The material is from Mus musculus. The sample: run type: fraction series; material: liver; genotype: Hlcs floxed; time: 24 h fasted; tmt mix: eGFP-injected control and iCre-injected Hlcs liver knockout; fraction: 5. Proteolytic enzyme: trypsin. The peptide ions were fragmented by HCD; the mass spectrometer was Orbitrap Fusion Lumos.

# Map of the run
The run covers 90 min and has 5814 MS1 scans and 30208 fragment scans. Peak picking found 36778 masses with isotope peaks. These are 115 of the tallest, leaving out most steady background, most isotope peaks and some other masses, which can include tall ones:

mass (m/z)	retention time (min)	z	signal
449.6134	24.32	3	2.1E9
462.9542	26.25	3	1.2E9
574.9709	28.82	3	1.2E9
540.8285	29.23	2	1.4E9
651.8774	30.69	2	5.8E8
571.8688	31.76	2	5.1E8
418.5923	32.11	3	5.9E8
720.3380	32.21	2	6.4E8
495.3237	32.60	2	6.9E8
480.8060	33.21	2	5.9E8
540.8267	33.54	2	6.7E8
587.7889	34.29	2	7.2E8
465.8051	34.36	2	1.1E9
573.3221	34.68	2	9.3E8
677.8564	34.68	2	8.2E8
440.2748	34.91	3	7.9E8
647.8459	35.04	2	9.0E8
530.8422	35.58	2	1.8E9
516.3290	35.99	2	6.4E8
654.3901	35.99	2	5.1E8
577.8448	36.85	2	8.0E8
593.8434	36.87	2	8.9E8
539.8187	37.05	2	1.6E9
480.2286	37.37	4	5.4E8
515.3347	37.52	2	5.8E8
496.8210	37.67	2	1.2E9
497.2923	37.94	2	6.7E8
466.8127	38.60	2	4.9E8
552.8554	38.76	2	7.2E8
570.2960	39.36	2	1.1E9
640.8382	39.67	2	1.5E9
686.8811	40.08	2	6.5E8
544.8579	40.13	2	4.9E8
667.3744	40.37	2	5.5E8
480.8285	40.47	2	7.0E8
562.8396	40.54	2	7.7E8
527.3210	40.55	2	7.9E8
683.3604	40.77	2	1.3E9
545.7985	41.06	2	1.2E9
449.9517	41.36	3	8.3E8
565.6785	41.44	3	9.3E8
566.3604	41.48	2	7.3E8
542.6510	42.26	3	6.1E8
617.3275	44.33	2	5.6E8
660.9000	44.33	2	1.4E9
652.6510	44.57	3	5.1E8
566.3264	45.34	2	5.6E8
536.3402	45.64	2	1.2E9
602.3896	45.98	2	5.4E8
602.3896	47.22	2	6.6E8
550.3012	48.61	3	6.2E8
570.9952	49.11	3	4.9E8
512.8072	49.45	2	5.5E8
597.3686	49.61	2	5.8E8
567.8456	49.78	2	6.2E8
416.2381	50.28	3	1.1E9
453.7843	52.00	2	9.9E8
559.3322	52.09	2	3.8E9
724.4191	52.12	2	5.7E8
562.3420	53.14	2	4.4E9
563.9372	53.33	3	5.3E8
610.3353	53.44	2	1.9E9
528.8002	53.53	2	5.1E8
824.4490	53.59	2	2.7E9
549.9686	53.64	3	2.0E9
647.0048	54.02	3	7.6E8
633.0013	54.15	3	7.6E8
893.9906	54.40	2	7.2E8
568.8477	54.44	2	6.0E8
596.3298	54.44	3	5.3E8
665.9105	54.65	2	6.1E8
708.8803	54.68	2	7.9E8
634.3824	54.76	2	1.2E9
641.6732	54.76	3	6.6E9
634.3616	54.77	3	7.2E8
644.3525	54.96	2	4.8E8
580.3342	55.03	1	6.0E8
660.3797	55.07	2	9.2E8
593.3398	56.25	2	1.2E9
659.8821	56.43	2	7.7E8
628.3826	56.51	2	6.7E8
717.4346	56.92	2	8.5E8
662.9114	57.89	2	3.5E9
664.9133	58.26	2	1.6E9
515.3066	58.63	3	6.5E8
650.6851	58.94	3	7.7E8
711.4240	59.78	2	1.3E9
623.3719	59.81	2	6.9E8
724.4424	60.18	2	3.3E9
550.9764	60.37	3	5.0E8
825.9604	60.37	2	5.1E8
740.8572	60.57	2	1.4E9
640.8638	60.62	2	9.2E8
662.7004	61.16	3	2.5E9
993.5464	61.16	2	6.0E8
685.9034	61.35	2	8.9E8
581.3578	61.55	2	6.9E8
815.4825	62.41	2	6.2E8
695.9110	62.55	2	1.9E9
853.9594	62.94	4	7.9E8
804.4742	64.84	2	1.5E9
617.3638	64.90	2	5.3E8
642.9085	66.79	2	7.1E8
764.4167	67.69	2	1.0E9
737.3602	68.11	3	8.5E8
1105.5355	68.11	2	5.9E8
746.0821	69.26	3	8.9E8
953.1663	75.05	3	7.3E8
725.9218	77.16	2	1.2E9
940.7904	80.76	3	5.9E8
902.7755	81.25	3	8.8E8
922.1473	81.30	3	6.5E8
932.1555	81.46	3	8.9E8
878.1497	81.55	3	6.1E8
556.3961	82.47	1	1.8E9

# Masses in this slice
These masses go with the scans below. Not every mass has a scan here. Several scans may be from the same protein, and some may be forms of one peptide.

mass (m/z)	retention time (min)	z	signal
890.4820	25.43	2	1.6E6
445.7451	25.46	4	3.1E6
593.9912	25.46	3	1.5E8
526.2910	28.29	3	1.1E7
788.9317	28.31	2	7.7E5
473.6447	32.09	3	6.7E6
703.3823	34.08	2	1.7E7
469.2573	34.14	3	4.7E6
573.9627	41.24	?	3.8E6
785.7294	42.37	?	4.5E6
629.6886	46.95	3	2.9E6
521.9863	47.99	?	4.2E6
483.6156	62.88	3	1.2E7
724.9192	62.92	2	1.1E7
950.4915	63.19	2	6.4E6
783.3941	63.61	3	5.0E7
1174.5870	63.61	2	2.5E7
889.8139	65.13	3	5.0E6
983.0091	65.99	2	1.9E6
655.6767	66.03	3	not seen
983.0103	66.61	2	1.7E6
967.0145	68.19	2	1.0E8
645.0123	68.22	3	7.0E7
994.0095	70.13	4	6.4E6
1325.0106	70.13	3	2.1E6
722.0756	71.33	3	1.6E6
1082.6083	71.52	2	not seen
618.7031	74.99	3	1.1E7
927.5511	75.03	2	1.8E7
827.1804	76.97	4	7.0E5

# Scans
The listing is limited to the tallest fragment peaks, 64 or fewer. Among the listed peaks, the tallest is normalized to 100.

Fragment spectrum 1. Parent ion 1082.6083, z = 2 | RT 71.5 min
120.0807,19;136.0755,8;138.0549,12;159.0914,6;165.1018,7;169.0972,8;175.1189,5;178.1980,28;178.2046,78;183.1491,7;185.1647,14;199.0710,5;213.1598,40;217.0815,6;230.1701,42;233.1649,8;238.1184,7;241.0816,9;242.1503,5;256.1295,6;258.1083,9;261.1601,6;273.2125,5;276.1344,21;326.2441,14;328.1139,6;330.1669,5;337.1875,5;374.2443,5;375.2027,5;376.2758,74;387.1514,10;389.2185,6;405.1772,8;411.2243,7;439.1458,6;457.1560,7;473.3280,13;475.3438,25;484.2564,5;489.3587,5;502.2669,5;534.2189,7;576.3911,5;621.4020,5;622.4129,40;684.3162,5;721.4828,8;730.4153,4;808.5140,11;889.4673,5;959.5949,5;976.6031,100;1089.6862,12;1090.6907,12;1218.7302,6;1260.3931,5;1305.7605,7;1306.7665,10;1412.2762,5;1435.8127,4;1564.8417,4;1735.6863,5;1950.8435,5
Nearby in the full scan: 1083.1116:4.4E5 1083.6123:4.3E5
Peak annotations: 120.0807 (imm. F), 169.0972 (int. PA), 185.1647 (a2), 199.0710 (int. ES-H2O), 213.1598 (b2), 217.0815 (int. ES), 230.1701 (tag ion), 233.1649 (int. IF-CO), 238.1184 (int. PAS-H2O), 256.1295 (int. PAS), 258.1083 (int. QE), 261.1601 (int. IF), 276.1344 (int. FQ), 326.2441 (b3), 330.1669 (int. SEI), 374.2443 (int. LIF), 376.2758 (y1), 387.1514 (int. QEE), 389.2185 (int. IFQ), 405.1772 (int. FQE), 411.2243 (int. EIPA), 475.3438 (y2), 502.2669 (int. PASVF), 534.2189 (int. FQEE), 622.4129 (y3), 721.4828 (y4), 730.4153 (b6), 808.5140 (y5), 976.6031 (y7), 1089.6862 (y8), 1090.6907 (y8 iso1), 1218.7302 (y9), 1305.7605 (y10), 1306.7665 (y10 iso1)
Best match: VLIFQEESEIPASVFVK(+229.16) (secure)
Protein: Caveolae-associated protein 2 (Cavin2, Q63918)

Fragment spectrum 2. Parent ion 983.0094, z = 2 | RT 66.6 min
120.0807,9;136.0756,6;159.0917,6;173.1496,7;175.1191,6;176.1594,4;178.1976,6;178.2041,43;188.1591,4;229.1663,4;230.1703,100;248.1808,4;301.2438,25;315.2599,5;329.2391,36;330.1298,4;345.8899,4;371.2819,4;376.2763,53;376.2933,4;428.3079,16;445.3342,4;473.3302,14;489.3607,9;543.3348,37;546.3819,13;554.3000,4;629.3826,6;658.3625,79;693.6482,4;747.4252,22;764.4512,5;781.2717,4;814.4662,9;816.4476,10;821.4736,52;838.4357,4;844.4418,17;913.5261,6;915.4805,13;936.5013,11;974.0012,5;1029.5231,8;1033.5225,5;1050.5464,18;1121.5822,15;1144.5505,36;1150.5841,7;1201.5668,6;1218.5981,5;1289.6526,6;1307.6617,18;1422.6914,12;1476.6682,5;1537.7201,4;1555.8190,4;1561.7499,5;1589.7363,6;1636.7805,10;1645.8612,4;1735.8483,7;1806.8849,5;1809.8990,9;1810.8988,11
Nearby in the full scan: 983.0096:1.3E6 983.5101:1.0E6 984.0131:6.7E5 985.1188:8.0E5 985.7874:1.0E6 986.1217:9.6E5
Peak annotations: 159.0917 (imm. W), 230.1703 (tag ion), 301.2438 (a1), 329.2391 (b1), 330.1298 (int. VDD), 376.2763 (y1), 428.3079 (b2), 489.3607 (y2), 543.3348 (b3), 546.3819 (y3), 658.3625 (b4), 747.4252 (y4-NH3), 764.4512 (y4), 816.4476 (a5), 821.4736 (y5), 844.4418 (b5), 915.4805 (b6), 936.5013 (y6), 974.0012 (precursor-H2O++), 1029.5231 (b7), 1033.5225 (y7-NH3), 1050.5464 (y7), 1121.5822 (y8), 1144.5505 (b8), 1201.5668 (b9), 1289.6526 (y9-H2O), 1307.6617 (y9), 1422.6914 (y10), 1476.6682 (b11), 1537.7201 (y11), 1561.7499 (a12), 1589.7363 (b12), 1636.7805 (y12)
Best match: (+229.16)-VVDDWANDGW(+31.99)GLK(+229.16) (probable)
Protein: Calnexin (Canx, P35564)

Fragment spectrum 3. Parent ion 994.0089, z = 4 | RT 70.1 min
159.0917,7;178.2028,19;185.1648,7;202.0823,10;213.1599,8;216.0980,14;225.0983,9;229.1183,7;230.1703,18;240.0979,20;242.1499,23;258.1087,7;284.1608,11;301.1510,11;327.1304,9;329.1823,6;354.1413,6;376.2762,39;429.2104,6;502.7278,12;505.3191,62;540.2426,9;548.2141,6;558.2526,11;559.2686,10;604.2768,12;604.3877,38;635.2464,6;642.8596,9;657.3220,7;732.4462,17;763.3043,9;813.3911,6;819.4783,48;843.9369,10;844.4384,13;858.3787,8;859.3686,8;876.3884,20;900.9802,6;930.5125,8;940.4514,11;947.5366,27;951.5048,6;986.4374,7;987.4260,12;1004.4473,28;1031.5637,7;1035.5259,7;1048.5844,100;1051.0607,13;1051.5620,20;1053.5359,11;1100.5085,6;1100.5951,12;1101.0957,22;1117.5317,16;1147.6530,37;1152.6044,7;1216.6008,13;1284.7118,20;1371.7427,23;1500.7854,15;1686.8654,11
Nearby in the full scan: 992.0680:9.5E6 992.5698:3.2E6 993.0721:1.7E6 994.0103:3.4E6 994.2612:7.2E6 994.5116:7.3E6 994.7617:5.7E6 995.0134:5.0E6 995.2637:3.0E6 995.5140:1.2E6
Peak annotations: 159.0917 (imm. W), 185.1648 (int. LV-CO), 202.0823 (int. SN), 213.1599 (int. LV), 216.0980 (int. QS), 225.0983 (int. SH), 229.1183 (int. VE), 230.1703 (tag ion), 240.0979 (int. EQ-H2O), 242.1499 (b2), 258.1087 (int. EQ), 301.1510 (int. SNV), 329.1823 (b3), 354.1413 (int. ESH), 376.2762 (y1), 429.2104 (int. LWE), 505.3191 (y2), 604.2768 (b5), 604.3877 (y3), 642.8596 (y9++), 732.4462 (y4), 819.4783 (y5), 843.9369 (y12++), 844.4384 (y12++ iso1), 858.3787 (b8-H2O), 859.3686 (b8-NH3), 876.3884 (b8), 930.5125 (y6-NH3), 940.4514 (b9-CH4SO), 947.5366 (y6), 986.4374 (b9-H2O), 987.4260 (b9-NH3), 1004.4473 (b9), 1031.5637 (y7-NH3), 1048.5844 (y7), 1051.0607 (y16++), 1051.5620 (y16++ iso1), 1053.5359 (b10-CH4SO), 1100.5085 (b10-NH3), 1100.5951 (y17++), 1101.0957 (y17++ iso1), 1117.5317 (b10), 1147.6530 (y8), 1152.6044 (b11-CH4SO), 1216.6008 (b11), 1284.7118 (y9), 1371.7427 (y10), 1500.7854 (y11), 1686.8654 (y12)
Best match: LQSQM(+15.99)SGQQLVEQSNVVLSTLWESHVTQSQVEK(+229.16) (secure)
Protein: Bifunctional coenzyme A synthase (Coasy, Q9DBL7)

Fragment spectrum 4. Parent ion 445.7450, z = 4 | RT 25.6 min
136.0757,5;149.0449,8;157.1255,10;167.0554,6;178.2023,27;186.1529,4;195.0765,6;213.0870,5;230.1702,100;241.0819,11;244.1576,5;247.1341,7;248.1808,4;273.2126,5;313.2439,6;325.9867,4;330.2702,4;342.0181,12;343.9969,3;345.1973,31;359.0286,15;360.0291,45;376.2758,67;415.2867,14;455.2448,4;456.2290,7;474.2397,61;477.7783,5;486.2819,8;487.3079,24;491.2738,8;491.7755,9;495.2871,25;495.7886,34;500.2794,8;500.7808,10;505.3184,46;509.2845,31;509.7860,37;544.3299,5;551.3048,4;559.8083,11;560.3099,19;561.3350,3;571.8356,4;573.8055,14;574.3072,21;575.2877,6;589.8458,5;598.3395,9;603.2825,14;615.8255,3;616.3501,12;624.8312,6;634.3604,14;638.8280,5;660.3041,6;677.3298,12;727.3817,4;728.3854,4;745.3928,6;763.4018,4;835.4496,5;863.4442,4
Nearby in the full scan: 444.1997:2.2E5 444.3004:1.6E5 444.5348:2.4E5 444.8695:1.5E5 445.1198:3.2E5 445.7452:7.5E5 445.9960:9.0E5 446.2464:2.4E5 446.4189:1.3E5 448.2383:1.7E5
Peak annotations: 230.1702 (tag ion), 244.1576 (y2-H2O++), 345.1973 (b1), 376.2758 (y1), 456.2290 (b2-H2O), 474.2397 (b2), 487.3079 (y2-H2O), 500.2794 (b5-H2O++), 505.3184 (y2), 509.2845 (b5++), 509.7860 (b5++ iso1), 544.3299 (int. EGK(+229.16)), 573.8055 (b6++), 575.2877 (a3), 603.2825 (b3), 616.3501 (y3-H2O), 634.3604 (y3), 660.3041 (b4), 745.3928 (y4-H2O), 763.4018 (y4)
Best match: (+229.16)-DEEGK(+229.16)EEEK(+229.16) (secure)
Protein: Calnexin (Canx, P35564)

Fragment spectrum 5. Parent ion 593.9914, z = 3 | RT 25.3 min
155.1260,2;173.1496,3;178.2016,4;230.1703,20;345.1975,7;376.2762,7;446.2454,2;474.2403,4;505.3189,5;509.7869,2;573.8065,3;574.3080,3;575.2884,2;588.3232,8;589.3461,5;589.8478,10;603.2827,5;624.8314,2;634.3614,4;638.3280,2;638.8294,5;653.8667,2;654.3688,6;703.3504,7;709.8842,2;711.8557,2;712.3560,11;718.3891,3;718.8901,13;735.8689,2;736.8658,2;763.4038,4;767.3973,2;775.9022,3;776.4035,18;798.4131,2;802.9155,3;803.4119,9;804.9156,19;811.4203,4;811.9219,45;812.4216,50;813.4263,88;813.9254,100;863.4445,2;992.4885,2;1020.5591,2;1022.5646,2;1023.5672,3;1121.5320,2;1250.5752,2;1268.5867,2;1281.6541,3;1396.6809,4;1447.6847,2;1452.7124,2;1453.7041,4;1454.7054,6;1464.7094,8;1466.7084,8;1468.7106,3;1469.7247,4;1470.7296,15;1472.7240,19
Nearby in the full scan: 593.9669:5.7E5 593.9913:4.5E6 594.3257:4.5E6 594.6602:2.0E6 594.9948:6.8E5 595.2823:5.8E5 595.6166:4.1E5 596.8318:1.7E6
The same neutral mass as scan 4, in a different charge state and at about the same time. Shared peaks include scan 4's b1, b2, b3, b6++, y1, y2, y3 and y4.
Peak annotations: 230.1703 (tag ion), 345.1975 (b1), 376.2762 (y1), 446.2454 (a2), 474.2403 (b2), 505.3189 (y2), 573.8065 (b6++), 574.3080 (b6++ iso1), 575.2884 (a3), 589.3461 (y6++), 603.2827 (b3), 634.3614 (y3), 638.3280 (b7++), 653.8667 (y7++), 718.3891 (y8++), 763.4038 (y4)
Best match: (+229.16)-DEEGK(+229.16)EEEK(+229.16) (probable)
Protein: Calnexin (Canx, P35564)

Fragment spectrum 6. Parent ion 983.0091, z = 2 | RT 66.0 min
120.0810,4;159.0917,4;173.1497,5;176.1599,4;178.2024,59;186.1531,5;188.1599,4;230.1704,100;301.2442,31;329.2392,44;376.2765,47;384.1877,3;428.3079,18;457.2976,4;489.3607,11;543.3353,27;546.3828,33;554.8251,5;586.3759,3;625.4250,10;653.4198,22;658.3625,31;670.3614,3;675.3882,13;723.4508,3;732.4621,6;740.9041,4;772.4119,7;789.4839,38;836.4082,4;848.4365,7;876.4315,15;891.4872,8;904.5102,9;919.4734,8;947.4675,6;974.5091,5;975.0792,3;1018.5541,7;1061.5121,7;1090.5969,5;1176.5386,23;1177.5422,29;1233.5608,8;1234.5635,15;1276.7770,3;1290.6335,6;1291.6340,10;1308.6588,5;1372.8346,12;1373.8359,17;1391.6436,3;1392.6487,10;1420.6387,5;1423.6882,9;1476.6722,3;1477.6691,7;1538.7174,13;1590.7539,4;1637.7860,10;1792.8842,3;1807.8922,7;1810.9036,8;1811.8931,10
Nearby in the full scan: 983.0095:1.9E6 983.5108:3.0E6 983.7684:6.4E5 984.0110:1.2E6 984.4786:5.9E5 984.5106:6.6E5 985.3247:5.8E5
Same precursor as scan 2. A modification may sit on another residue here, which would move the fragments between the two sites. The peaks in common include that scan's b1, b2, b3, b4, b11, y1, y2 and y3.
Peak annotations: 159.0917 (imm. W), 230.1704 (tag ion), 301.2442 (a1), 329.2392 (b1), 376.2765 (y1), 428.3079 (b2), 489.3607 (y2), 543.3353 (b3), 546.3828 (y3), 658.3625 (b4), 732.4621 (y4), 789.4839 (y5), 848.4365 (a5), 876.4315 (b5), 904.5102 (y6), 919.4734 (a6), 947.4675 (b6), 1018.5541 (y7), 1061.5121 (b7), 1176.5386 (b8), 1177.5422 (b8 iso1), 1233.5608 (b9), 1290.6335 (y9-NH3), 1476.6722 (b11)
Best match: (+229.16)-VVDDW(+31.99)ANDGWGLK(+229.16) (probable)
Protein: Calnexin (Canx, P35564)

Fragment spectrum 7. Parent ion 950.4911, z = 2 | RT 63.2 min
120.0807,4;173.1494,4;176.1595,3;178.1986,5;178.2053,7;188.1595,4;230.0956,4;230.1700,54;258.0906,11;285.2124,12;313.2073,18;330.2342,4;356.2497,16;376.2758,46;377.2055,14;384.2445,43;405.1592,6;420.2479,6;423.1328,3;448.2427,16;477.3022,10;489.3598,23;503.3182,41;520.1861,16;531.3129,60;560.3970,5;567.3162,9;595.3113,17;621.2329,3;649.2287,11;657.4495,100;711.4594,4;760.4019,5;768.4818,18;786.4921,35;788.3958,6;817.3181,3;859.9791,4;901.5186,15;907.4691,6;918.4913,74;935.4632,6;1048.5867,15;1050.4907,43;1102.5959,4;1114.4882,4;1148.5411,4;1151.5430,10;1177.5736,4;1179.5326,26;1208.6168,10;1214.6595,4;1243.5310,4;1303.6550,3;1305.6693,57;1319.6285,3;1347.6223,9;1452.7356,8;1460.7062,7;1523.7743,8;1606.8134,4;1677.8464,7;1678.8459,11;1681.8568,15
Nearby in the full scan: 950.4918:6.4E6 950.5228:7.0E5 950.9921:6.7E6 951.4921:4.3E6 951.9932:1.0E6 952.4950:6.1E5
Peak annotations: 120.0807 (imm. F), 230.0956 (int. PC(+57.02)-CO), 230.1700 (tag ion), 258.0906 (int. PC(+57.02)), 376.2758 (y1), 377.2055 (b1), 384.2445 (b2-CH4SO), 405.1592 (int. FPC(+57.02)), 420.2479 (a2), 423.1328 (int. C(+57.02)FD), 448.2427 (b2), 489.3598 (y2), 520.1861 (int. PC(+57.02)FD), 531.3129 (b3-CH4SO), 560.3970 (y3), 567.3162 (a3), 595.3113 (b3), 649.2287 (int. PC(+57.02)FDE), 657.4495 (y4), 768.4818 (y5-H2O), 786.4921 (y5), 788.3958 (b5-CH4SO), 901.5186 (y6), 918.4913 (precursor-CH4SO++), 935.4632 (b6-CH4SO), 1048.5867 (y7), 1050.4907 (b7-CH4SO), 1114.4882 (b7), 1179.5326 (b8-CH4SO), 1208.6168 (y8), 1243.5310 (b8), 1305.6693 (y9), 1347.6223 (b10-CH4SO), 1452.7356 (y10), 1460.7062 (b11-CH4SO), 1523.7743 (y11)
Best match: (+229.16)-M(+15.99)AFPC(+57.02)FDEPALK(+229.16) (secure)
Protein: Endoplasmic reticulum aminopeptidase 1 (Erap1, Q9EQH2)

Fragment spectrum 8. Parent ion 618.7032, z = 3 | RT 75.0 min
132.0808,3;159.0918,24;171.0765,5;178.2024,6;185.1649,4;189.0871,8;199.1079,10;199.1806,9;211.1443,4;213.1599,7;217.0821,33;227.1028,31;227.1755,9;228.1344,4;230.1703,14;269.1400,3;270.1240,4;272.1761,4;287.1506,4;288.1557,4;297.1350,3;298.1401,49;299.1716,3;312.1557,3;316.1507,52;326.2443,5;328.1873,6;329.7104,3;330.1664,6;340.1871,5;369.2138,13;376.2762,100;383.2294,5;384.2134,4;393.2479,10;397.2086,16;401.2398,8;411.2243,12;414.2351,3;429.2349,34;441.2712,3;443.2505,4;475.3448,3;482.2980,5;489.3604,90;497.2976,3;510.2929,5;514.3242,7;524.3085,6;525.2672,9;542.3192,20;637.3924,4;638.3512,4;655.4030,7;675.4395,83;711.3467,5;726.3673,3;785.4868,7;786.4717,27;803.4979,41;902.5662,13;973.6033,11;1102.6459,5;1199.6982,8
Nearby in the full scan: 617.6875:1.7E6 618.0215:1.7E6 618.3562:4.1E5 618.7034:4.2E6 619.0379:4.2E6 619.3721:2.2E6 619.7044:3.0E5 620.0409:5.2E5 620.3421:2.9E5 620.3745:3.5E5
Peak annotations: 159.0918 (imm. W), 185.1649 (int. VL-CO), 189.0871 (a2), 199.1079 (int. PE-CO), 199.1806 (int. LI-CO), 211.1443 (int. LP), 213.1599 (int. VL), 217.0821 (b2), 227.1028 (int. PE), 227.1755 (int. LI), 228.1344 (int. VQ), 230.1703 (tag ion), 288.1557 (a3), 298.1401 (b3-H2O), 299.1716 (int. AVQ), 316.1507 (b3), 326.2443 (int. VLI), 328.1873 (int. DVL), 329.7104 (y3-NH3++), 340.1871 (int. LPE), 376.2762 (y1), 397.2086 (int. PEAV), 401.2398 (a4), 411.2243 (b4-H2O), 429.2349 (b4), 441.2712 (int. DVLI), 489.3604 (y2), 514.3242 (a5), 524.3085 (b5-H2O), 525.2672 (int. PEAVQ), 542.3192 (b5), 637.3924 (b6-H2O), 655.4030 (b6), 675.4395 (y3), 711.3467 (int. PEAVQW), 785.4868 (y4-H2O), 786.4717 (y4-NH3), 803.4979 (y4), 902.5662 (y5), 973.6033 (y6), 1102.6459 (y7), 1199.6982 (y8)
Best match: TDVLILPEAVQWIK(+229.16) (secure)
Protein: Endoplasmic reticulum aminopeptidase 1 (Erap1, Q9EQH2)

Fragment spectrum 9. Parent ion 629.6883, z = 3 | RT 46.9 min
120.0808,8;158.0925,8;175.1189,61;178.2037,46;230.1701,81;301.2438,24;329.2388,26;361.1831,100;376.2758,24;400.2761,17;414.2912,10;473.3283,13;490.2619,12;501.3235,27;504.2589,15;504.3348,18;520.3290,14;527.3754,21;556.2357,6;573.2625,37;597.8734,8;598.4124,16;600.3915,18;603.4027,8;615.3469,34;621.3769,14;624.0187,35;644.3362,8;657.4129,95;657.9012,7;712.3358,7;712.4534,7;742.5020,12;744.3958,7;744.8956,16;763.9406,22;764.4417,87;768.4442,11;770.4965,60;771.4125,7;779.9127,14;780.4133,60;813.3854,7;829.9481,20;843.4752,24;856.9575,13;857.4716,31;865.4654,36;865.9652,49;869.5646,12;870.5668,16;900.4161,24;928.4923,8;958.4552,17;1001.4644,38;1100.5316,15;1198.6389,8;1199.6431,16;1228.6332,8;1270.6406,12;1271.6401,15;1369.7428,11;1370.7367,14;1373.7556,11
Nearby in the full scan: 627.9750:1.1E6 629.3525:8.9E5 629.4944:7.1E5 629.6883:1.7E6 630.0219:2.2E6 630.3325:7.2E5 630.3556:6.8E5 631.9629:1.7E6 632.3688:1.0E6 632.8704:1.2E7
Peak annotations: 158.0925 (y1-NH3), 175.1189 (y1), 230.1701 (tag ion), 301.2438 (a1), 329.2388 (b1), 361.1831 (y3), 400.2761 (b2), 473.3283 (a3), 501.3235 (b3), 556.2357 (y5-NH3), 573.2625 (y5), 600.3915 (b4), 624.0187 (precursor-NH3+++), 644.3362 (y12++), 657.4129 (b5), 657.9012 (b11++), 712.3358 (y6-NH3), 742.5020 (a6), 744.3958 (y14++), 763.9406 (b13++), 770.4965 (b6), 779.9127 (y15++), 813.3854 (y7-NH3), 869.5646 (b7), 900.4161 (y8-NH3), 1001.4644 (y9-NH3), 1100.5316 (y10-NH3), 1270.6406 (y12-NH3), 1271.6401 (y12-NH3 iso1)
Best match: (+229.16)-VATVGLVTSTRPDGER (secure)
Protein: Plexin-B2 (Plxnb2, B2RXS4)

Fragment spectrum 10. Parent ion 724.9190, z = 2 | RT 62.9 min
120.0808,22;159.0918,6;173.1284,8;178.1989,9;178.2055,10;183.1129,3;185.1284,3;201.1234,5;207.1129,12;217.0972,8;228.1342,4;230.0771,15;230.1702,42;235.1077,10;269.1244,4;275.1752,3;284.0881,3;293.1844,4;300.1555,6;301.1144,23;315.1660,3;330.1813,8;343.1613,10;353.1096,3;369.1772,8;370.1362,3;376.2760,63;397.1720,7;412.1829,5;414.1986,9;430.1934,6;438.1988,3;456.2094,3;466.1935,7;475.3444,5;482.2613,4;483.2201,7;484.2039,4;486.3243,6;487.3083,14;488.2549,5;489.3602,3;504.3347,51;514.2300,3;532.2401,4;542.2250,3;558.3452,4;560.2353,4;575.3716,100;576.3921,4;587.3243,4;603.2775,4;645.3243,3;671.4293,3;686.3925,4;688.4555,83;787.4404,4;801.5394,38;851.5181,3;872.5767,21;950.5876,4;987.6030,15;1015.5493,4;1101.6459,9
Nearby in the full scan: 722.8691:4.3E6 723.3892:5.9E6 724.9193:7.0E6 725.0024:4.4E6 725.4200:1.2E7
Peak annotations: 120.0808 (imm. F), 173.1284 (int. SL-CO), 183.1129 (int. SL-H2O), 185.1284 (int. AL), 201.1234 (int. SL), 207.1129 (a2), 217.0972 (b2-H2O), 228.1342 (int. LN), 230.0771 (int. ND), 230.1702 (tag ion), 235.1077 (b2), 300.1555 (int. DAL), 301.1144 (int. NDA), 315.1660 (int. SLN), 330.1813 (b3-H2O), 343.1613 (int. LND), 376.2760 (y1), 414.1986 (int. LNDA), 430.1934 (int. SLND), 486.3243 (y2-H2O), 487.3083 (y2-NH3), 504.3347 (y2), 558.3452 (y3-NH3), 560.2353 (b5-NH3), 575.3716 (y3), 671.4293 (y4-NH3), 688.4555 (y4), 801.5394 (y5), 872.5767 (y6), 987.6030 (y7), 1101.6459 (y8)
Best match: FSLNDALLAQK(+229.16) (secure)
Protein: Interferon gamma inducible protein 47 (Ifi47, Q99M59)

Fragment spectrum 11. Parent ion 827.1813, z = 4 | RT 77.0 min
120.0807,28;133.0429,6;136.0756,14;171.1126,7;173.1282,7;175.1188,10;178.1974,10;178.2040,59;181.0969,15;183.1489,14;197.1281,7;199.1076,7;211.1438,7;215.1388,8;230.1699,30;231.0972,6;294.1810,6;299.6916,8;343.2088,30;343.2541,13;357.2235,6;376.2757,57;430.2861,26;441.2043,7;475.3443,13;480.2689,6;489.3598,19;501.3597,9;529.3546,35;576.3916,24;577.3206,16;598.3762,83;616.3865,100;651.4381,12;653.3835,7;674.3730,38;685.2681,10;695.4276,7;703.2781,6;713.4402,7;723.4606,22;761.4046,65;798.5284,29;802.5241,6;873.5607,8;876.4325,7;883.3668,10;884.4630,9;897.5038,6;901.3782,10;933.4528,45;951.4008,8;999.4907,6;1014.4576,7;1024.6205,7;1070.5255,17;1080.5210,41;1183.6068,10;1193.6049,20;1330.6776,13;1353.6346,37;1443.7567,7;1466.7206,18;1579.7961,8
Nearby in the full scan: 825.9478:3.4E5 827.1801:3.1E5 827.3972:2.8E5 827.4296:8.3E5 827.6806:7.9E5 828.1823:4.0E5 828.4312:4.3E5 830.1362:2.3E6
Peak annotations: 120.0807 (imm. F), 133.0429 (imm. C(cam)), 171.1126 (int. PT-CO), 175.1188 (y1), 181.0969 (int. PT-H2O), 183.1489 (int. PL-CO), 197.1281 (int. TL-H2O), 199.1076 (int. PT), 211.1438 (int. PL), 215.1388 (int. TL), 230.1699 (tag ion), 231.0972 (int. TE), 343.2088 (y3), 343.2541 (b1), 430.2861 (b2), 480.2689 (y4), 501.3597 (a3), 529.3546 (b3), 577.3206 (y5), 598.3762 (b4-H2O), 616.3865 (b4), 674.3730 (y6), 695.4276 (b5-H2O), 713.4402 (b5), 761.4046 (y7), 876.4325 (y8), 933.4528 (y9), 1024.6205 (b8), 1080.5210 (y10), 1193.6049 (y11), 1353.6346 (y12), 1466.7206 (y13), 1579.7961 (y14)
Best match: (+229.16)-LSVSPLPTLTEDDELLC(+57.02)LFGDSPPHPAR (secure)
Protein: Plexin-B2 (Plxnb2, B2RXS4)

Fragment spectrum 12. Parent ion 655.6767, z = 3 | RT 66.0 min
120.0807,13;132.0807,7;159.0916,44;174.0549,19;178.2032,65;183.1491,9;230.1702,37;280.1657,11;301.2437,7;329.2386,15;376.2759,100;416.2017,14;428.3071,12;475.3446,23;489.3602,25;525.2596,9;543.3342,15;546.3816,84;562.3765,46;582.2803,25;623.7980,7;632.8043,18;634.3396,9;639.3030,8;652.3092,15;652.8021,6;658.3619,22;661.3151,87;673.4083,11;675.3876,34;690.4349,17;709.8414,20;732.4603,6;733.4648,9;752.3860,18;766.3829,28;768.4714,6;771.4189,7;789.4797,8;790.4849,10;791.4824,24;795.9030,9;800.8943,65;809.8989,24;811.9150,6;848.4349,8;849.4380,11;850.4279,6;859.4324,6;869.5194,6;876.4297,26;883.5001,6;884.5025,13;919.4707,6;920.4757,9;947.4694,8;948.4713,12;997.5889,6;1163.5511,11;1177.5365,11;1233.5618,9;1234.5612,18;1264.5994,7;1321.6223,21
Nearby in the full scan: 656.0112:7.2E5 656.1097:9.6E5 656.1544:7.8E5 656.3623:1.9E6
Same neutral mass as scan 2, in a different charge state. A modification may sit on another residue here, which would move the fragments between the two sites. The peaks in common include that scan's b1, b2, b3, b4, y1, y2 and y3.
Peak annotations: 159.0916 (imm. W), 230.1702 (tag ion), 301.2437 (a1), 329.2386 (b1), 376.2759 (y1), 428.3071 (b2), 489.3602 (y2), 543.3342 (b3), 546.3816 (y3), 658.3619 (b4), 732.4603 (y4), 789.4797 (y5), 848.4349 (a5), 876.4297 (b5), 919.4707 (a6), 947.4694 (b6), 1233.5618 (b9)
Best match: (+229.16)-VVDDW(+31.99)ANDGWGLK(+229.16) (probable)
Protein: Calnexin (Canx, P35564)

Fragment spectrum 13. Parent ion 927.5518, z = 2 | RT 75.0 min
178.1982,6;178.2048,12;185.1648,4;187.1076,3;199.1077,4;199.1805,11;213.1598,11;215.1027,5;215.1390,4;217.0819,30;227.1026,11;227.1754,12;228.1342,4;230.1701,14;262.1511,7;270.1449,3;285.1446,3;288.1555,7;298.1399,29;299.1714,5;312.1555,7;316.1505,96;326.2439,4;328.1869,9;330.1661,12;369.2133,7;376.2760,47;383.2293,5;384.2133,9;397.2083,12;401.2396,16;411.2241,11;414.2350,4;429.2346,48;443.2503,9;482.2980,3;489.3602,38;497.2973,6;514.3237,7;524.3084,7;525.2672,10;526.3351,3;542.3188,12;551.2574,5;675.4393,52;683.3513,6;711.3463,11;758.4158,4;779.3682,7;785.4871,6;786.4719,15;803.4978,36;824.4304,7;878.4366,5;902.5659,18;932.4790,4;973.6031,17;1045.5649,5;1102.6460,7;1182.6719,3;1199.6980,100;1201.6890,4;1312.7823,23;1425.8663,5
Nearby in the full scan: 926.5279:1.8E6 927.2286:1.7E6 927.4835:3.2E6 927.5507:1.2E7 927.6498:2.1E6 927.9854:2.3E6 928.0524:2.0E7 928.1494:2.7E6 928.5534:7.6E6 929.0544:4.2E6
The same neutral mass as scan 8, in a different charge state and at about the same time. The peaks in common include that scan's y1, y2, y3, y4, y5, y6, y7 and y8.
Peak annotations: 185.1648 (int. VL-CO), 187.1076 (int. DV-CO), 199.1077 (int. PE-CO), 199.1805 (int. LI-CO), 213.1598 (int. VL), 215.1027 (int. DV), 217.0819 (b2), 227.1026 (int. PE), 227.1754 (int. LI), 228.1342 (int. VQ), 230.1701 (tag ion), 288.1555 (a3), 298.1399 (b3-H2O), 299.1714 (int. AVQ), 316.1505 (b3), 326.2439 (int. VLI), 328.1869 (int. DVL), 376.2760 (y1), 397.2083 (int. PEAV), 401.2396 (a4), 411.2241 (b4-H2O), 429.2346 (b4), 489.3602 (y2), 514.3237 (a5), 524.3084 (b5-H2O), 525.2672 (int. PEAVQ), 542.3188 (b5), 675.4393 (y3), 711.3463 (int. PEAVQW), 785.4871 (y4-H2O), 786.4719 (y4-NH3), 803.4978 (y4), 902.5659 (y5), 973.6031 (y6), 1102.6460 (y7), 1182.6719 (y8-NH3), 1199.6980 (y8), 1312.7823 (y9), 1425.8663 (y10)
Best match: TDVLILPEAVQWIK(+229.16) (secure)
Protein: Endoplasmic reticulum aminopeptidase 1 (Erap1, Q9EQH2)

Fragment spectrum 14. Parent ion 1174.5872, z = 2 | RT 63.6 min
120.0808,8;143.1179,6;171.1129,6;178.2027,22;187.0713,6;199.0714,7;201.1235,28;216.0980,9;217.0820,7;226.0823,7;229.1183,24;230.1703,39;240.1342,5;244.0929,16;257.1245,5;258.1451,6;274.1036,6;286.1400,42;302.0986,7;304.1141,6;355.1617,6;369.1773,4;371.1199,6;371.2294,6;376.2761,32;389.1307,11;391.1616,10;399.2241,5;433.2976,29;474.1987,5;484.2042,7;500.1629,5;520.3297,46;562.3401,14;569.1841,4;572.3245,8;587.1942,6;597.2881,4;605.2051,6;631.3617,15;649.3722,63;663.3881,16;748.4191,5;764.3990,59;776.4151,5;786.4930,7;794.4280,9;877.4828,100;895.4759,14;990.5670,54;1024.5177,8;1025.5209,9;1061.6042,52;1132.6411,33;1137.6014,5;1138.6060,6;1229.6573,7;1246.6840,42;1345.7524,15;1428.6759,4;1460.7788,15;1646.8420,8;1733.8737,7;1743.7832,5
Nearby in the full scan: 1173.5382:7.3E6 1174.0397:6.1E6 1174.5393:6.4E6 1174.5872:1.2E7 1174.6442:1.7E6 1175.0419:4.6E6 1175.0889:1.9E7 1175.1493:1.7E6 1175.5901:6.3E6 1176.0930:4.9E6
Peak annotations: 143.1179 (int. LG-CO), 171.1129 (int. LG), 187.0713 (int. GE), 199.0714 (int. SE-H2O), 201.1235 (a2), 217.0820 (int. SE), 229.1183 (b2), 230.1703 (tag ion), 257.1245 (int. NAA), 258.1451 (a3), 274.1036 (int. ESG), 286.1400 (b3), 302.0986 (int. GED), 304.1141 (int. SES), 371.2294 (a4), 376.2761 (y1), 389.1307 (int. SGED), 399.2241 (b4), 433.2976 (y2), 520.3297 (y3), 597.2881 (b6-H2O), 631.3617 (y4-H2O), 649.3722 (y4), 764.3990 (y5), 877.4828 (y6), 990.5670 (y7), 1061.6042 (y8), 1132.6411 (y9), 1229.6573 (y10-NH3), 1246.6840 (y10), 1345.7524 (y11), 1460.7788 (y12), 1646.8420 (y14), 1733.8737 (y15)
Best match: DLGLSESGEDVNAAILDESGK(+229.16) (secure)
Protein: Protein disulfide-isomerase A4 (Pdia4, P08003)

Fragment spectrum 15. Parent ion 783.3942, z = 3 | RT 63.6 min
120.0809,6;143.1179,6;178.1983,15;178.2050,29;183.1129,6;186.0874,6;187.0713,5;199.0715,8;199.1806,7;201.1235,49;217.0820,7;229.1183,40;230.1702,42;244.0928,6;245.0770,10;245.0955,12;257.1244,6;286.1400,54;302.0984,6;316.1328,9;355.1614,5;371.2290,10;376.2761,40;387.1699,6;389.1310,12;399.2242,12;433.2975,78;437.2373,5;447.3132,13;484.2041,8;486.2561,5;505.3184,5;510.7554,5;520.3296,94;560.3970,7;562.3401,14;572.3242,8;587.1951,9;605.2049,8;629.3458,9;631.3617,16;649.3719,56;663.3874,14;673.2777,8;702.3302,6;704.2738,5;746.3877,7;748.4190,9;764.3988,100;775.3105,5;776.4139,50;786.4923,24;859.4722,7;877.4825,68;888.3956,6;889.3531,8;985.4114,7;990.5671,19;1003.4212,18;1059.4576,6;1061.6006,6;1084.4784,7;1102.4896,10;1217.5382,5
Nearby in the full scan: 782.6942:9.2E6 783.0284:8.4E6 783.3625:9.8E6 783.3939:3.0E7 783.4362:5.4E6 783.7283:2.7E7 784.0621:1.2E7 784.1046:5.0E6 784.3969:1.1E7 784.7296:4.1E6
Same neutral mass as scan 14, at another charge and at about the same time. Recurring here: that scan's y1, y2, y3, y4, y5, y6, y7 and y8.
Peak annotations: 186.0874 (int. NA), 187.0713 (int. GE), 199.0715 (int. SE-H2O), 201.1235 (a2), 217.0820 (int. SE), 229.1183 (b2), 230.1702 (tag ion), 245.0770 (int. ED), 257.1244 (int. NAA), 286.1400 (b3), 302.0984 (int. GED), 371.2290 (a4), 376.2761 (y1), 389.1310 (int. SGED), 399.2242 (b4), 433.2975 (y2), 486.2561 (b5), 520.3296 (y3), 631.3617 (y4-H2O), 649.3719 (y4), 702.3302 (b7), 746.3877 (y5-H2O), 764.3988 (y5), 859.4722 (y6-H2O), 877.4825 (y6), 888.3956 (b9), 985.4114 (b10-H2O), 990.5671 (y7), 1003.4212 (b10), 1061.6006 (y8), 1084.4784 (b11-H2O), 1102.4896 (b11)
Best match: DLGLSESGEDVNAAILDESGK(+229.16) (secure)
Protein: Protein disulfide-isomerase A4 (Pdia4, P08003)

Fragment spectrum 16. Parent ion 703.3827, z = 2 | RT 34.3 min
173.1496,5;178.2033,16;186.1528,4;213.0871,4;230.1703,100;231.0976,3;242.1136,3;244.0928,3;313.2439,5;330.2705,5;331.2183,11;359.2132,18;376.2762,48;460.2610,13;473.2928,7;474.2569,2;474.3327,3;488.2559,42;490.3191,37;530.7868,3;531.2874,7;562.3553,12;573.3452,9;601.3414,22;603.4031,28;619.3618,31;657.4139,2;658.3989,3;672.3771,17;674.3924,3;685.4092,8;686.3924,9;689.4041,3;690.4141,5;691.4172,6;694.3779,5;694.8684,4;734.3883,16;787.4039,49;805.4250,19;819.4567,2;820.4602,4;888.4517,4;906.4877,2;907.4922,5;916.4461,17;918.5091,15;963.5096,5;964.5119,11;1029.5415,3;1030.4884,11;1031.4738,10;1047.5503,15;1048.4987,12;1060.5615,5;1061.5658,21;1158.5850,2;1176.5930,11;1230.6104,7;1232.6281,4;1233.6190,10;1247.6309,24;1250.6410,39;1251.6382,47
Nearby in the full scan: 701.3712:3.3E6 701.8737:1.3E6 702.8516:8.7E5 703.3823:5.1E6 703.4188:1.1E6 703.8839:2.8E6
Peak annotations: 230.1703 (tag ion), 244.0928 (int. EN), 331.2183 (a1), 359.2132 (b1), 376.2762 (y1), 460.2610 (a2), 473.2928 (y2-NH3), 488.2559 (b2), 490.3191 (y2), 573.3452 (a3), 601.3414 (b3), 619.3618 (y3), 672.3771 (b4), 694.3779 (precursor-H2O++), 694.8684 (precursor-NH3++), 734.3883 (y4), 787.4039 (b5), 805.4250 (y5), 888.4517 (a6), 916.4461 (b6), 918.5091 (y6), 1029.5415 (y7-H2O), 1030.4884 (b7), 1047.5503 (y7)
Best match: (+229.16)-EELADENK(+229.16) (secure)
Protein: Caveolae-associated protein 2 (Cavin2, Q63918)

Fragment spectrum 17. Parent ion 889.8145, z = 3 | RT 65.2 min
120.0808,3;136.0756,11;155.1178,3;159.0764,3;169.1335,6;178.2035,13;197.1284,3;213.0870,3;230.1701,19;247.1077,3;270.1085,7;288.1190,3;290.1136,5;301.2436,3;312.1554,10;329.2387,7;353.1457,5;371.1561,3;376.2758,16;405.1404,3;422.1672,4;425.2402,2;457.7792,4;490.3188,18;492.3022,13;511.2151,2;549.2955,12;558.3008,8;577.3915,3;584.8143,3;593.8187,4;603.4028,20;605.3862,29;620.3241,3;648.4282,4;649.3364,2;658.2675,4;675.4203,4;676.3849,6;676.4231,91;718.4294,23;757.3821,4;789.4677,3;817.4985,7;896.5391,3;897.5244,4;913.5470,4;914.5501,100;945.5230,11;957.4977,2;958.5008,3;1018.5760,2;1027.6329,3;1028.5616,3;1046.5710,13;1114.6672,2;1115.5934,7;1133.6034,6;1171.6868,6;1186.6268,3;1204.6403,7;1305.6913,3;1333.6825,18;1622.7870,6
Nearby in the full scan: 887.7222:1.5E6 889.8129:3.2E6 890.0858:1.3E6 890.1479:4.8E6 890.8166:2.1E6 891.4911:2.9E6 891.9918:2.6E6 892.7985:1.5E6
Peak annotations: 136.0756 (imm. Y), 159.0764 (int. GT), 169.1335 (int. PV-CO), 197.1284 (int. PV), 213.0870 (int. PD), 230.1701 (tag ion), 270.1085 (int. PDG), 288.1190 (int. SAE), 301.2436 (a1), 312.1554 (int. PVD), 329.2387 (b1), 371.1561 (int. PDGT), 376.2758 (y1), 425.2402 (int. IPVD), 457.7792 (y6++), 490.3188 (y2), 492.3022 (b2), 577.3915 (a3), 603.4028 (y3), 605.3862 (b3), 648.4282 (a4), 676.4231 (b4), 718.4294 (y4), 817.4985 (y5), 896.5391 (y6-H2O), 897.5244 (y6-NH3), 914.5501 (y6), 945.5230 (b7), 1018.5760 (a8), 1027.6329 (y7), 1028.5616 (b8-H2O), 1046.5710 (b8), 1114.6672 (y8), 1115.5934 (b9-H2O), 1133.6034 (b9), 1171.6868 (y9), 1186.6268 (b10-H2O), 1204.6403 (b10), 1305.6913 (a11), 1333.6825 (b11), 1622.7870 (b14-H2O)
Best match: (+229.16)-VYLAPDGTSAEYGSIPVDINK(+229.16) (secure)
Protein: Plexin-B2 (Plxnb2, B2RXS4)

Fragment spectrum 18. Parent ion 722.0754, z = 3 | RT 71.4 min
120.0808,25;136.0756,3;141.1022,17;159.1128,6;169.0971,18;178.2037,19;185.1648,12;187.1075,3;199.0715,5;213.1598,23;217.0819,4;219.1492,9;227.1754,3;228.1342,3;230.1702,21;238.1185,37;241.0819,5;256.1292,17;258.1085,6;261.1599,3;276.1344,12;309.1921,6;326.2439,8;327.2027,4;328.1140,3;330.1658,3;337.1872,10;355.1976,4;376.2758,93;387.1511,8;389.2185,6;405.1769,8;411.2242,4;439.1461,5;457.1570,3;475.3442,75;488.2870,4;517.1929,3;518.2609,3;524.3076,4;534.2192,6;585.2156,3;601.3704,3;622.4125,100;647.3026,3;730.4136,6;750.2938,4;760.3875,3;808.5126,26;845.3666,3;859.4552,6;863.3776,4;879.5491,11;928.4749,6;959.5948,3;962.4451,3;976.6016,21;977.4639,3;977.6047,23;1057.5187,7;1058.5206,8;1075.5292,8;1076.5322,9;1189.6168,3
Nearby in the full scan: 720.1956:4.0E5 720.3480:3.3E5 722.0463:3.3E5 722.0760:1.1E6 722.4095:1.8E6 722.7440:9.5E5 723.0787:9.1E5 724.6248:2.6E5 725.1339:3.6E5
Same neutral mass as scan 1, in a different charge state and at about the same time. Shared peaks include scan 1's b2, b3, b6, y1, y2, y3, y5 and y7.
Peak annotations: 120.0808 (imm. F), 141.1022 (int. PA-CO), 159.1128 (int. SV-CO), 169.0971 (int. PA), 185.1648 (a2), 187.1075 (int. SV), 199.0715 (int. ES-H2O), 213.1598 (b2), 217.0819 (int. ES), 227.1754 (int. LI), 230.1702 (tag ion), 238.1185 (int. PAS-H2O), 256.1292 (int. PAS), 258.1085 (int. QE), 261.1599 (int. IF), 276.1344 (int. FQ), 326.2439 (b3), 330.1658 (int. SEI), 355.1976 (int. PASV), 376.2758 (y1), 387.1511 (int. QEE), 389.2185 (int. IFQ), 405.1769 (int. FQE), 411.2242 (int. EIPA), 475.3442 (y2), 518.2609 (int. IFQE), 534.2192 (int. FQEE), 601.3704 (b5), 622.4125 (y3), 730.4136 (b6), 808.5126 (y5), 859.4552 (b7), 879.5491 (y6), 928.4749 (b8-H2O), 976.6016 (y7), 977.6047 (y7 iso1), 1057.5187 (b9-H2O), 1058.5206 (b9-H2O iso1), 1075.5292 (b9), 1076.5322 (b9 iso1)
Best match: VLIFQEESEIPASVFVK(+229.16) (secure)
Protein: Caveolae-associated protein 2 (Cavin2, Q63918)

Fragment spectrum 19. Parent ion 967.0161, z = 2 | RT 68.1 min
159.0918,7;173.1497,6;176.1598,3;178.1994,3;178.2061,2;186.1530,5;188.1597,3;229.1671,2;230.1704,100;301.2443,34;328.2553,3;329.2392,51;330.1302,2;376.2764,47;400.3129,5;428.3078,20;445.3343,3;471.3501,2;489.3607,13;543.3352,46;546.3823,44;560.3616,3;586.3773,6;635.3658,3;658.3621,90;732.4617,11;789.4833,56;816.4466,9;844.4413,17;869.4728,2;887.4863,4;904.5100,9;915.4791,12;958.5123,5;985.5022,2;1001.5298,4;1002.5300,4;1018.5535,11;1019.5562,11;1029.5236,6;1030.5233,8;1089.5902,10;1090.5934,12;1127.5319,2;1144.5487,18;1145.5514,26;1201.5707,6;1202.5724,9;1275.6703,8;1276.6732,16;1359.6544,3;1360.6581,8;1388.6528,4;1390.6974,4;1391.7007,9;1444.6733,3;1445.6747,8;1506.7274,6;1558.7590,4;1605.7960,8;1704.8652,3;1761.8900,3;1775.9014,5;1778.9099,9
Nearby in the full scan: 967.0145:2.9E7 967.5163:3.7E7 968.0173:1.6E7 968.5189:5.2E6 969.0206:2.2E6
Relative to scan 6, the neutral mass is about 31.99 Da lighter. Recurring here: scan 6's b4, y1, y2, y3, y4, y5, y6 and y7. Moved by the same mass: scan 6's b5 to 844.4413, b6 to 915.4791, b7 to 1029.5236, b8 to 1144.5487, b9 to 1201.5707.
Peak annotations: 159.0918 (imm. W), 230.1704 (tag ion), 301.2443 (a1), 329.2392 (b1), 330.1302 (int. VDD), 376.2764 (y1), 400.3129 (a2), 428.3078 (b2), 471.3501 (y2-H2O), 489.3607 (y2), 543.3352 (b3), 546.3823 (y3), 658.3621 (b4), 732.4617 (y4), 789.4833 (y5), 816.4466 (a5), 844.4413 (b5), 887.4863 (y6-NH3), 904.5100 (y6), 915.4791 (b6), 1001.5298 (y7-NH3), 1002.5300 (y7-NH3 iso1), 1018.5535 (y7), 1019.5562 (y7 iso1), 1029.5236 (b7), 1089.5902 (y8), 1090.5934 (y8 iso1), 1127.5319 (b8-NH3), 1144.5487 (b8), 1201.5707 (b9), 1275.6703 (y9), 1390.6974 (y10), 1444.6733 (b11)
Best match: (+229.16)-VVDDWANDGWGLK(+229.16) (secure)
Protein: Calnexin (Canx, P35564)

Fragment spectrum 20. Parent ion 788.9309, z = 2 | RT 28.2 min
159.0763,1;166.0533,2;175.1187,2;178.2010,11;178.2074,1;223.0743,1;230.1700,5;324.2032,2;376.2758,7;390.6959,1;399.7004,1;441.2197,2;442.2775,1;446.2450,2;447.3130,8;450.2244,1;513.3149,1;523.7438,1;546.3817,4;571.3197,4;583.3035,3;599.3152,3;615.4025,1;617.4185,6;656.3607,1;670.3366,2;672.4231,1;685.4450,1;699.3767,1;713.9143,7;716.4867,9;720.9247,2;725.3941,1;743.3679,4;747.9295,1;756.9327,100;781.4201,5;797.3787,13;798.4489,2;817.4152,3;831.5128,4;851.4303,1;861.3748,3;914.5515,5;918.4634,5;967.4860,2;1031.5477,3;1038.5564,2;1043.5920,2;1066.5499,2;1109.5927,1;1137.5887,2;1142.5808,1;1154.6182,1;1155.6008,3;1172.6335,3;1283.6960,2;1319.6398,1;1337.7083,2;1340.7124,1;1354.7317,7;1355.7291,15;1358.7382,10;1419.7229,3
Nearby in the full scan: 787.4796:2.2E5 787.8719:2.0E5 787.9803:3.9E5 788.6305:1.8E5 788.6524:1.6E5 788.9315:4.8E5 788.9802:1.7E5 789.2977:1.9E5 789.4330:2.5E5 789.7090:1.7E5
Peak annotations: 230.1700 (tag ion), 324.2032 (b3-NH3), 376.2758 (y1), 447.3130 (y2), 546.3817 (y3), 571.3197 (a5), 599.3152 (b5), 617.4185 (y4), 716.4867 (y5), 756.9327 (precursor-CH4SO++), 797.3787 (b7-CH4SO), 831.5128 (y6), 861.3748 (b7), 914.5515 (y7-CH4SO), 967.4860 (b9-CH4SO), 1043.5920 (y8-CH4SO), 1066.5499 (b10-CH4SO), 1137.5887 (b11-CH4SO), 1172.6335 (y9-CH4SO)
Best match: LAREEM(+15.99)DVAVAK(+229.16) (probable)
Protein: Bifunctional coenzyme A synthase (Coasy, Q9DBL7)

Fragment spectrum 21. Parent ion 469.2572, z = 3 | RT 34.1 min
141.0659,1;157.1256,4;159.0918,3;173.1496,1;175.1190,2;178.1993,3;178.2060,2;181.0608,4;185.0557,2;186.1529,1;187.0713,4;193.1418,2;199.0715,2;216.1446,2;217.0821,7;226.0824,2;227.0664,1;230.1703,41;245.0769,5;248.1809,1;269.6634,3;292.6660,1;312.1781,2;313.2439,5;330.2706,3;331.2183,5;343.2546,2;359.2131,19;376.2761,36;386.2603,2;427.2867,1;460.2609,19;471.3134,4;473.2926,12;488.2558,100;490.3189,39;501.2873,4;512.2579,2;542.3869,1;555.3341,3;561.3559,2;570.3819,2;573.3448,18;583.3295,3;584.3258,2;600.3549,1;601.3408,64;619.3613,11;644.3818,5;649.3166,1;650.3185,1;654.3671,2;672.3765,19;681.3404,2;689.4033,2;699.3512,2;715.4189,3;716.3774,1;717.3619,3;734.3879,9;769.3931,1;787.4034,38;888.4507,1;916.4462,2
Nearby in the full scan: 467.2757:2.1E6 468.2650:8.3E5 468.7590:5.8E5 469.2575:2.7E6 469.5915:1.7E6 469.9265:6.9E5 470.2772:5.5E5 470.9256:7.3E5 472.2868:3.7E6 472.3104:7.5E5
The same neutral mass as scan 16, at another charge and at about the same time. Recurring here: scan 16's b3, b4, b5, b6, y1, y2, y3 and y4.
Peak annotations: 187.0713 (int. AD), 217.0821 (int. DE-CO), 227.0664 (int. DE-H2O), 230.1703 (tag ion), 245.0769 (int. DE), 331.2183 (a1), 359.2131 (b1), 376.2761 (y1), 460.2609 (a2), 473.2926 (y2-NH3), 488.2558 (b2), 490.3189 (y2), 573.3448 (a3), 583.3295 (b3-H2O), 601.3408 (b3), 619.3613 (y3), 644.3818 (a4), 654.3671 (b4-H2O), 672.3765 (b4), 716.3774 (y4-H2O), 717.3619 (y4-NH3), 734.3879 (y4), 769.3931 (b5-H2O), 787.4034 (b5), 888.4507 (a6), 916.4462 (b6)
Best match: (+229.16)-EELADENK(+229.16) (secure)
Protein: Caveolae-associated protein 2 (Cavin2, Q63918)

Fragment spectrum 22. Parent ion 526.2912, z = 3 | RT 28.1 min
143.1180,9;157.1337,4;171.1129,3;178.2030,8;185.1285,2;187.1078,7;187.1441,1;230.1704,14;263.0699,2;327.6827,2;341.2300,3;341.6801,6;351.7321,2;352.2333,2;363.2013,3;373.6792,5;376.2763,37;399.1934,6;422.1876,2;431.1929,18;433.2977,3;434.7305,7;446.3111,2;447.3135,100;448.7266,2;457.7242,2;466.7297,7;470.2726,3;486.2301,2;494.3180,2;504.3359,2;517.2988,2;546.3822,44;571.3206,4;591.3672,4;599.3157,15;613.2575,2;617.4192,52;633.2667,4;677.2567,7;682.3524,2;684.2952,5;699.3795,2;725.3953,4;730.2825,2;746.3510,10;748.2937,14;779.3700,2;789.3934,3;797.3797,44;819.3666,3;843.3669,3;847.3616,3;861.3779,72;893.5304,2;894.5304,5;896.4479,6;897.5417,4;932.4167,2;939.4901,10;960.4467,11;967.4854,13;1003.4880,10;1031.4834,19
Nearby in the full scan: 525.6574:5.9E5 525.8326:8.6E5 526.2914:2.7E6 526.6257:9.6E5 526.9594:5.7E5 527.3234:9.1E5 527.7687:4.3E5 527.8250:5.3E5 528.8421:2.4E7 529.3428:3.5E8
Same neutral mass as scan 20, in a different charge state and at about the same time. The peaks in common include that scan's b5, b7, y1, y2, y3 and y4.
Peak annotations: 143.1180 (int. VA-CO), 157.1337 (a2), 171.1129 (int. VA), 185.1285 (b2), 230.1704 (tag ion), 263.0699 (int. M(+15.99)D), 341.2300 (b3), 373.6792 (b6++), 376.2763 (y1), 422.1876 (b7-H2O++), 431.1929 (b7++), 447.3135 (y2), 470.2726 (b4), 486.2301 (int. AREE), 546.3822 (y3), 571.3206 (a5), 599.3157 (b5), 617.4192 (y4), 682.3524 (b6-CH4SO), 746.3510 (b6), 797.3797 (b7-CH4SO), 843.3669 (b7-H2O), 861.3779 (b7), 896.4479 (b8-CH4SO), 960.4467 (b8), 967.4854 (b9-CH4SO), 1003.4880 (a9), 1031.4834 (b9)
Best match: LAREEM(+15.99)DVAVAK(+229.16) (secure)
Protein: Bifunctional coenzyme A synthase (Coasy, Q9DBL7)

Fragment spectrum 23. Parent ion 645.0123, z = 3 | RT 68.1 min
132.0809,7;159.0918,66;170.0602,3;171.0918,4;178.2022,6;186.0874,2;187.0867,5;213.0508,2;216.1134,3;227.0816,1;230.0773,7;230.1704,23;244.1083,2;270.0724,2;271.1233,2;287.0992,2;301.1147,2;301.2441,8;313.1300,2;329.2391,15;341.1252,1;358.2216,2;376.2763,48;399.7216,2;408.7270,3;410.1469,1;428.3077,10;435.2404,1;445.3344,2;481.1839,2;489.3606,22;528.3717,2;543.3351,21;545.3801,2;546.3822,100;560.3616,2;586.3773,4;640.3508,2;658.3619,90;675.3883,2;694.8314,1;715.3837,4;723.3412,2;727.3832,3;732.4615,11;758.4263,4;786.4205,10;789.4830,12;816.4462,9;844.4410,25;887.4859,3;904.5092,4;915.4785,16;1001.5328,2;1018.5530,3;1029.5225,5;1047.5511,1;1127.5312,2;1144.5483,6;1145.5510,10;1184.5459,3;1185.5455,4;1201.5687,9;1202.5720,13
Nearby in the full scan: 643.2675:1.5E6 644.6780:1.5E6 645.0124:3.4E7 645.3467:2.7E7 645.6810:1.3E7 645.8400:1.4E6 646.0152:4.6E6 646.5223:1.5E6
The same neutral mass as scan 19, in a different charge state and at about the same time. The peaks in common include that scan's b9, y1, y2, y3, y4, y5, y6 and y7.
Peak annotations: 159.0918 (imm. W), 186.0874 (int. AN), 216.1134 (int. GW-CO), 230.0773 (int. ND), 230.1704 (tag ion), 244.1083 (int. GW), 287.0992 (int. NDG), 301.1147 (int. AND), 301.2441 (a1), 329.2391 (b1), 358.2216 (y4-NH3++), 376.2763 (y1), 428.3077 (b2), 489.3606 (y2), 528.3717 (y3-H2O), 543.3351 (b3), 546.3822 (y3), 640.3508 (b4-H2O), 658.3619 (b4), 732.4615 (y4), 789.4830 (y5), 816.4462 (a5), 844.4410 (b5), 887.4859 (y6-NH3), 904.5092 (y6), 915.4785 (b6), 1001.5328 (y7-NH3), 1018.5530 (y7), 1029.5225 (b7), 1127.5312 (b8-NH3), 1144.5483 (b8), 1184.5459 (b9-NH3), 1185.5455 (b9-NH3 iso1), 1201.5687 (b9)
Best match: (+229.16)-VVDDWANDGWGLK(+229.16) (secure)
Protein: Calnexin (Canx, P35564)

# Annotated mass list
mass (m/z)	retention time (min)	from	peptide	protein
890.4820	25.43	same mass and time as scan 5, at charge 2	(+229.16)-DEEGK(+229.16)EEEK(+229.16)	Canx
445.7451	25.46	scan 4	(+229.16)-DEEGK(+229.16)EEEK(+229.16)	Canx
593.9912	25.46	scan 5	(+229.16)-DEEGK(+229.16)EEEK(+229.16)	Canx
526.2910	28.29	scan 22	LAREEM(+15.99)DVAVAK(+229.16)	Coasy
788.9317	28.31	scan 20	LAREEM(+15.99)DVAVAK(+229.16)	Coasy
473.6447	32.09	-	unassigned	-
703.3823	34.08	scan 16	(+229.16)-EELADENK(+229.16)	Cavin2
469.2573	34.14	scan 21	(+229.16)-EELADENK(+229.16)	Cavin2
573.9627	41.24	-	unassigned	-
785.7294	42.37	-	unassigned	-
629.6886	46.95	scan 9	(+229.16)-VATVGLVTSTRPDGER	Plxnb2
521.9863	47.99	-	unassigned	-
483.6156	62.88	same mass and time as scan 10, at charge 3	FSLNDALLAQK(+229.16)	Ifi47
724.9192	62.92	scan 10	FSLNDALLAQK(+229.16)	Ifi47
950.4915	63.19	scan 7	(+229.16)-M(+15.99)AFPC(+57.02)FDEPALK(+229.16)	Erap1
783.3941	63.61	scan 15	DLGLSESGEDVNAAILDESGK(+229.16)	Pdia4
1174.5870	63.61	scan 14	DLGLSESGEDVNAAILDESGK(+229.16)	Pdia4
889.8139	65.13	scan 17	(+229.16)-VYLAPDGTSAEYGSIPVDINK(+229.16)	Plxnb2
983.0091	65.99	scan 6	(+229.16)-VVDDW(+31.99)ANDGWGLK(+229.16)	Canx
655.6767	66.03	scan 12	(+229.16)-VVDDW(+31.99)ANDGWGLK(+229.16)	Canx
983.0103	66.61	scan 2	(+229.16)-VVDDWANDGW(+31.99)GLK(+229.16)	Canx
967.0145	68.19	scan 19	(+229.16)-VVDDWANDGWGLK(+229.16)	Canx
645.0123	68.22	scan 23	(+229.16)-VVDDWANDGWGLK(+229.16)	Canx
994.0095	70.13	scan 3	LQSQM(+15.99)SGQQLVEQSNVVLSTLWESHVTQSQVEK(+229.16)	Coasy
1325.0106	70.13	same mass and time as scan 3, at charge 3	LQSQM(+15.99)SGQQLVEQSNVVLSTLWESHVTQSQVEK(+229.16)	Coasy
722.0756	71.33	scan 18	VLIFQEESEIPASVFVK(+229.16)	Cavin2
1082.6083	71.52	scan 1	VLIFQEESEIPASVFVK(+229.16)	Cavin2
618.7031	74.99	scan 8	TDVLILPEAVQWIK(+229.16)	Erap1
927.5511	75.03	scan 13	TDVLILPEAVQWIK(+229.16)	Erap1
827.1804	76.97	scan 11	(+229.16)-LSVSPLPTLTEDDELLC(+57.02)LFGDSPPHPAR	Plxnb2

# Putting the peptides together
- Scans 1, 16, 18 and 21: 2 peptides of Caveolae-associated protein 2 (Cavin2, Q63918). These scans cover residues 157-173 and 184-191 of its 418 residues.
- Scans 2, 4, 5, 6, 12, 19 and 23: 2 peptides of Calnexin (Canx, P35564). These scans cover residues 447-459 and 527-535 of its 591 residues.
- Scans 3, 20 and 22: 2 peptides of Bifunctional coenzyme A synthase (Coasy, Q9DBL7). These scans cover residues 450-461 and 514-546 of its 563 residues.
- Scans 7, 8 and 13: 2 peptides of Endoplasmic reticulum aminopeptidase 1 (Erap1, Q9EQH2). These scans cover residues 178-189 and 575-588 of its 930 residues.
- Scans 9, 11 and 17: 3 peptides of Plexin-B2 (Plxnb2, B2RXS4). These scans cover residues 151-166, 420-440 and 541-568 of its 1842 residues.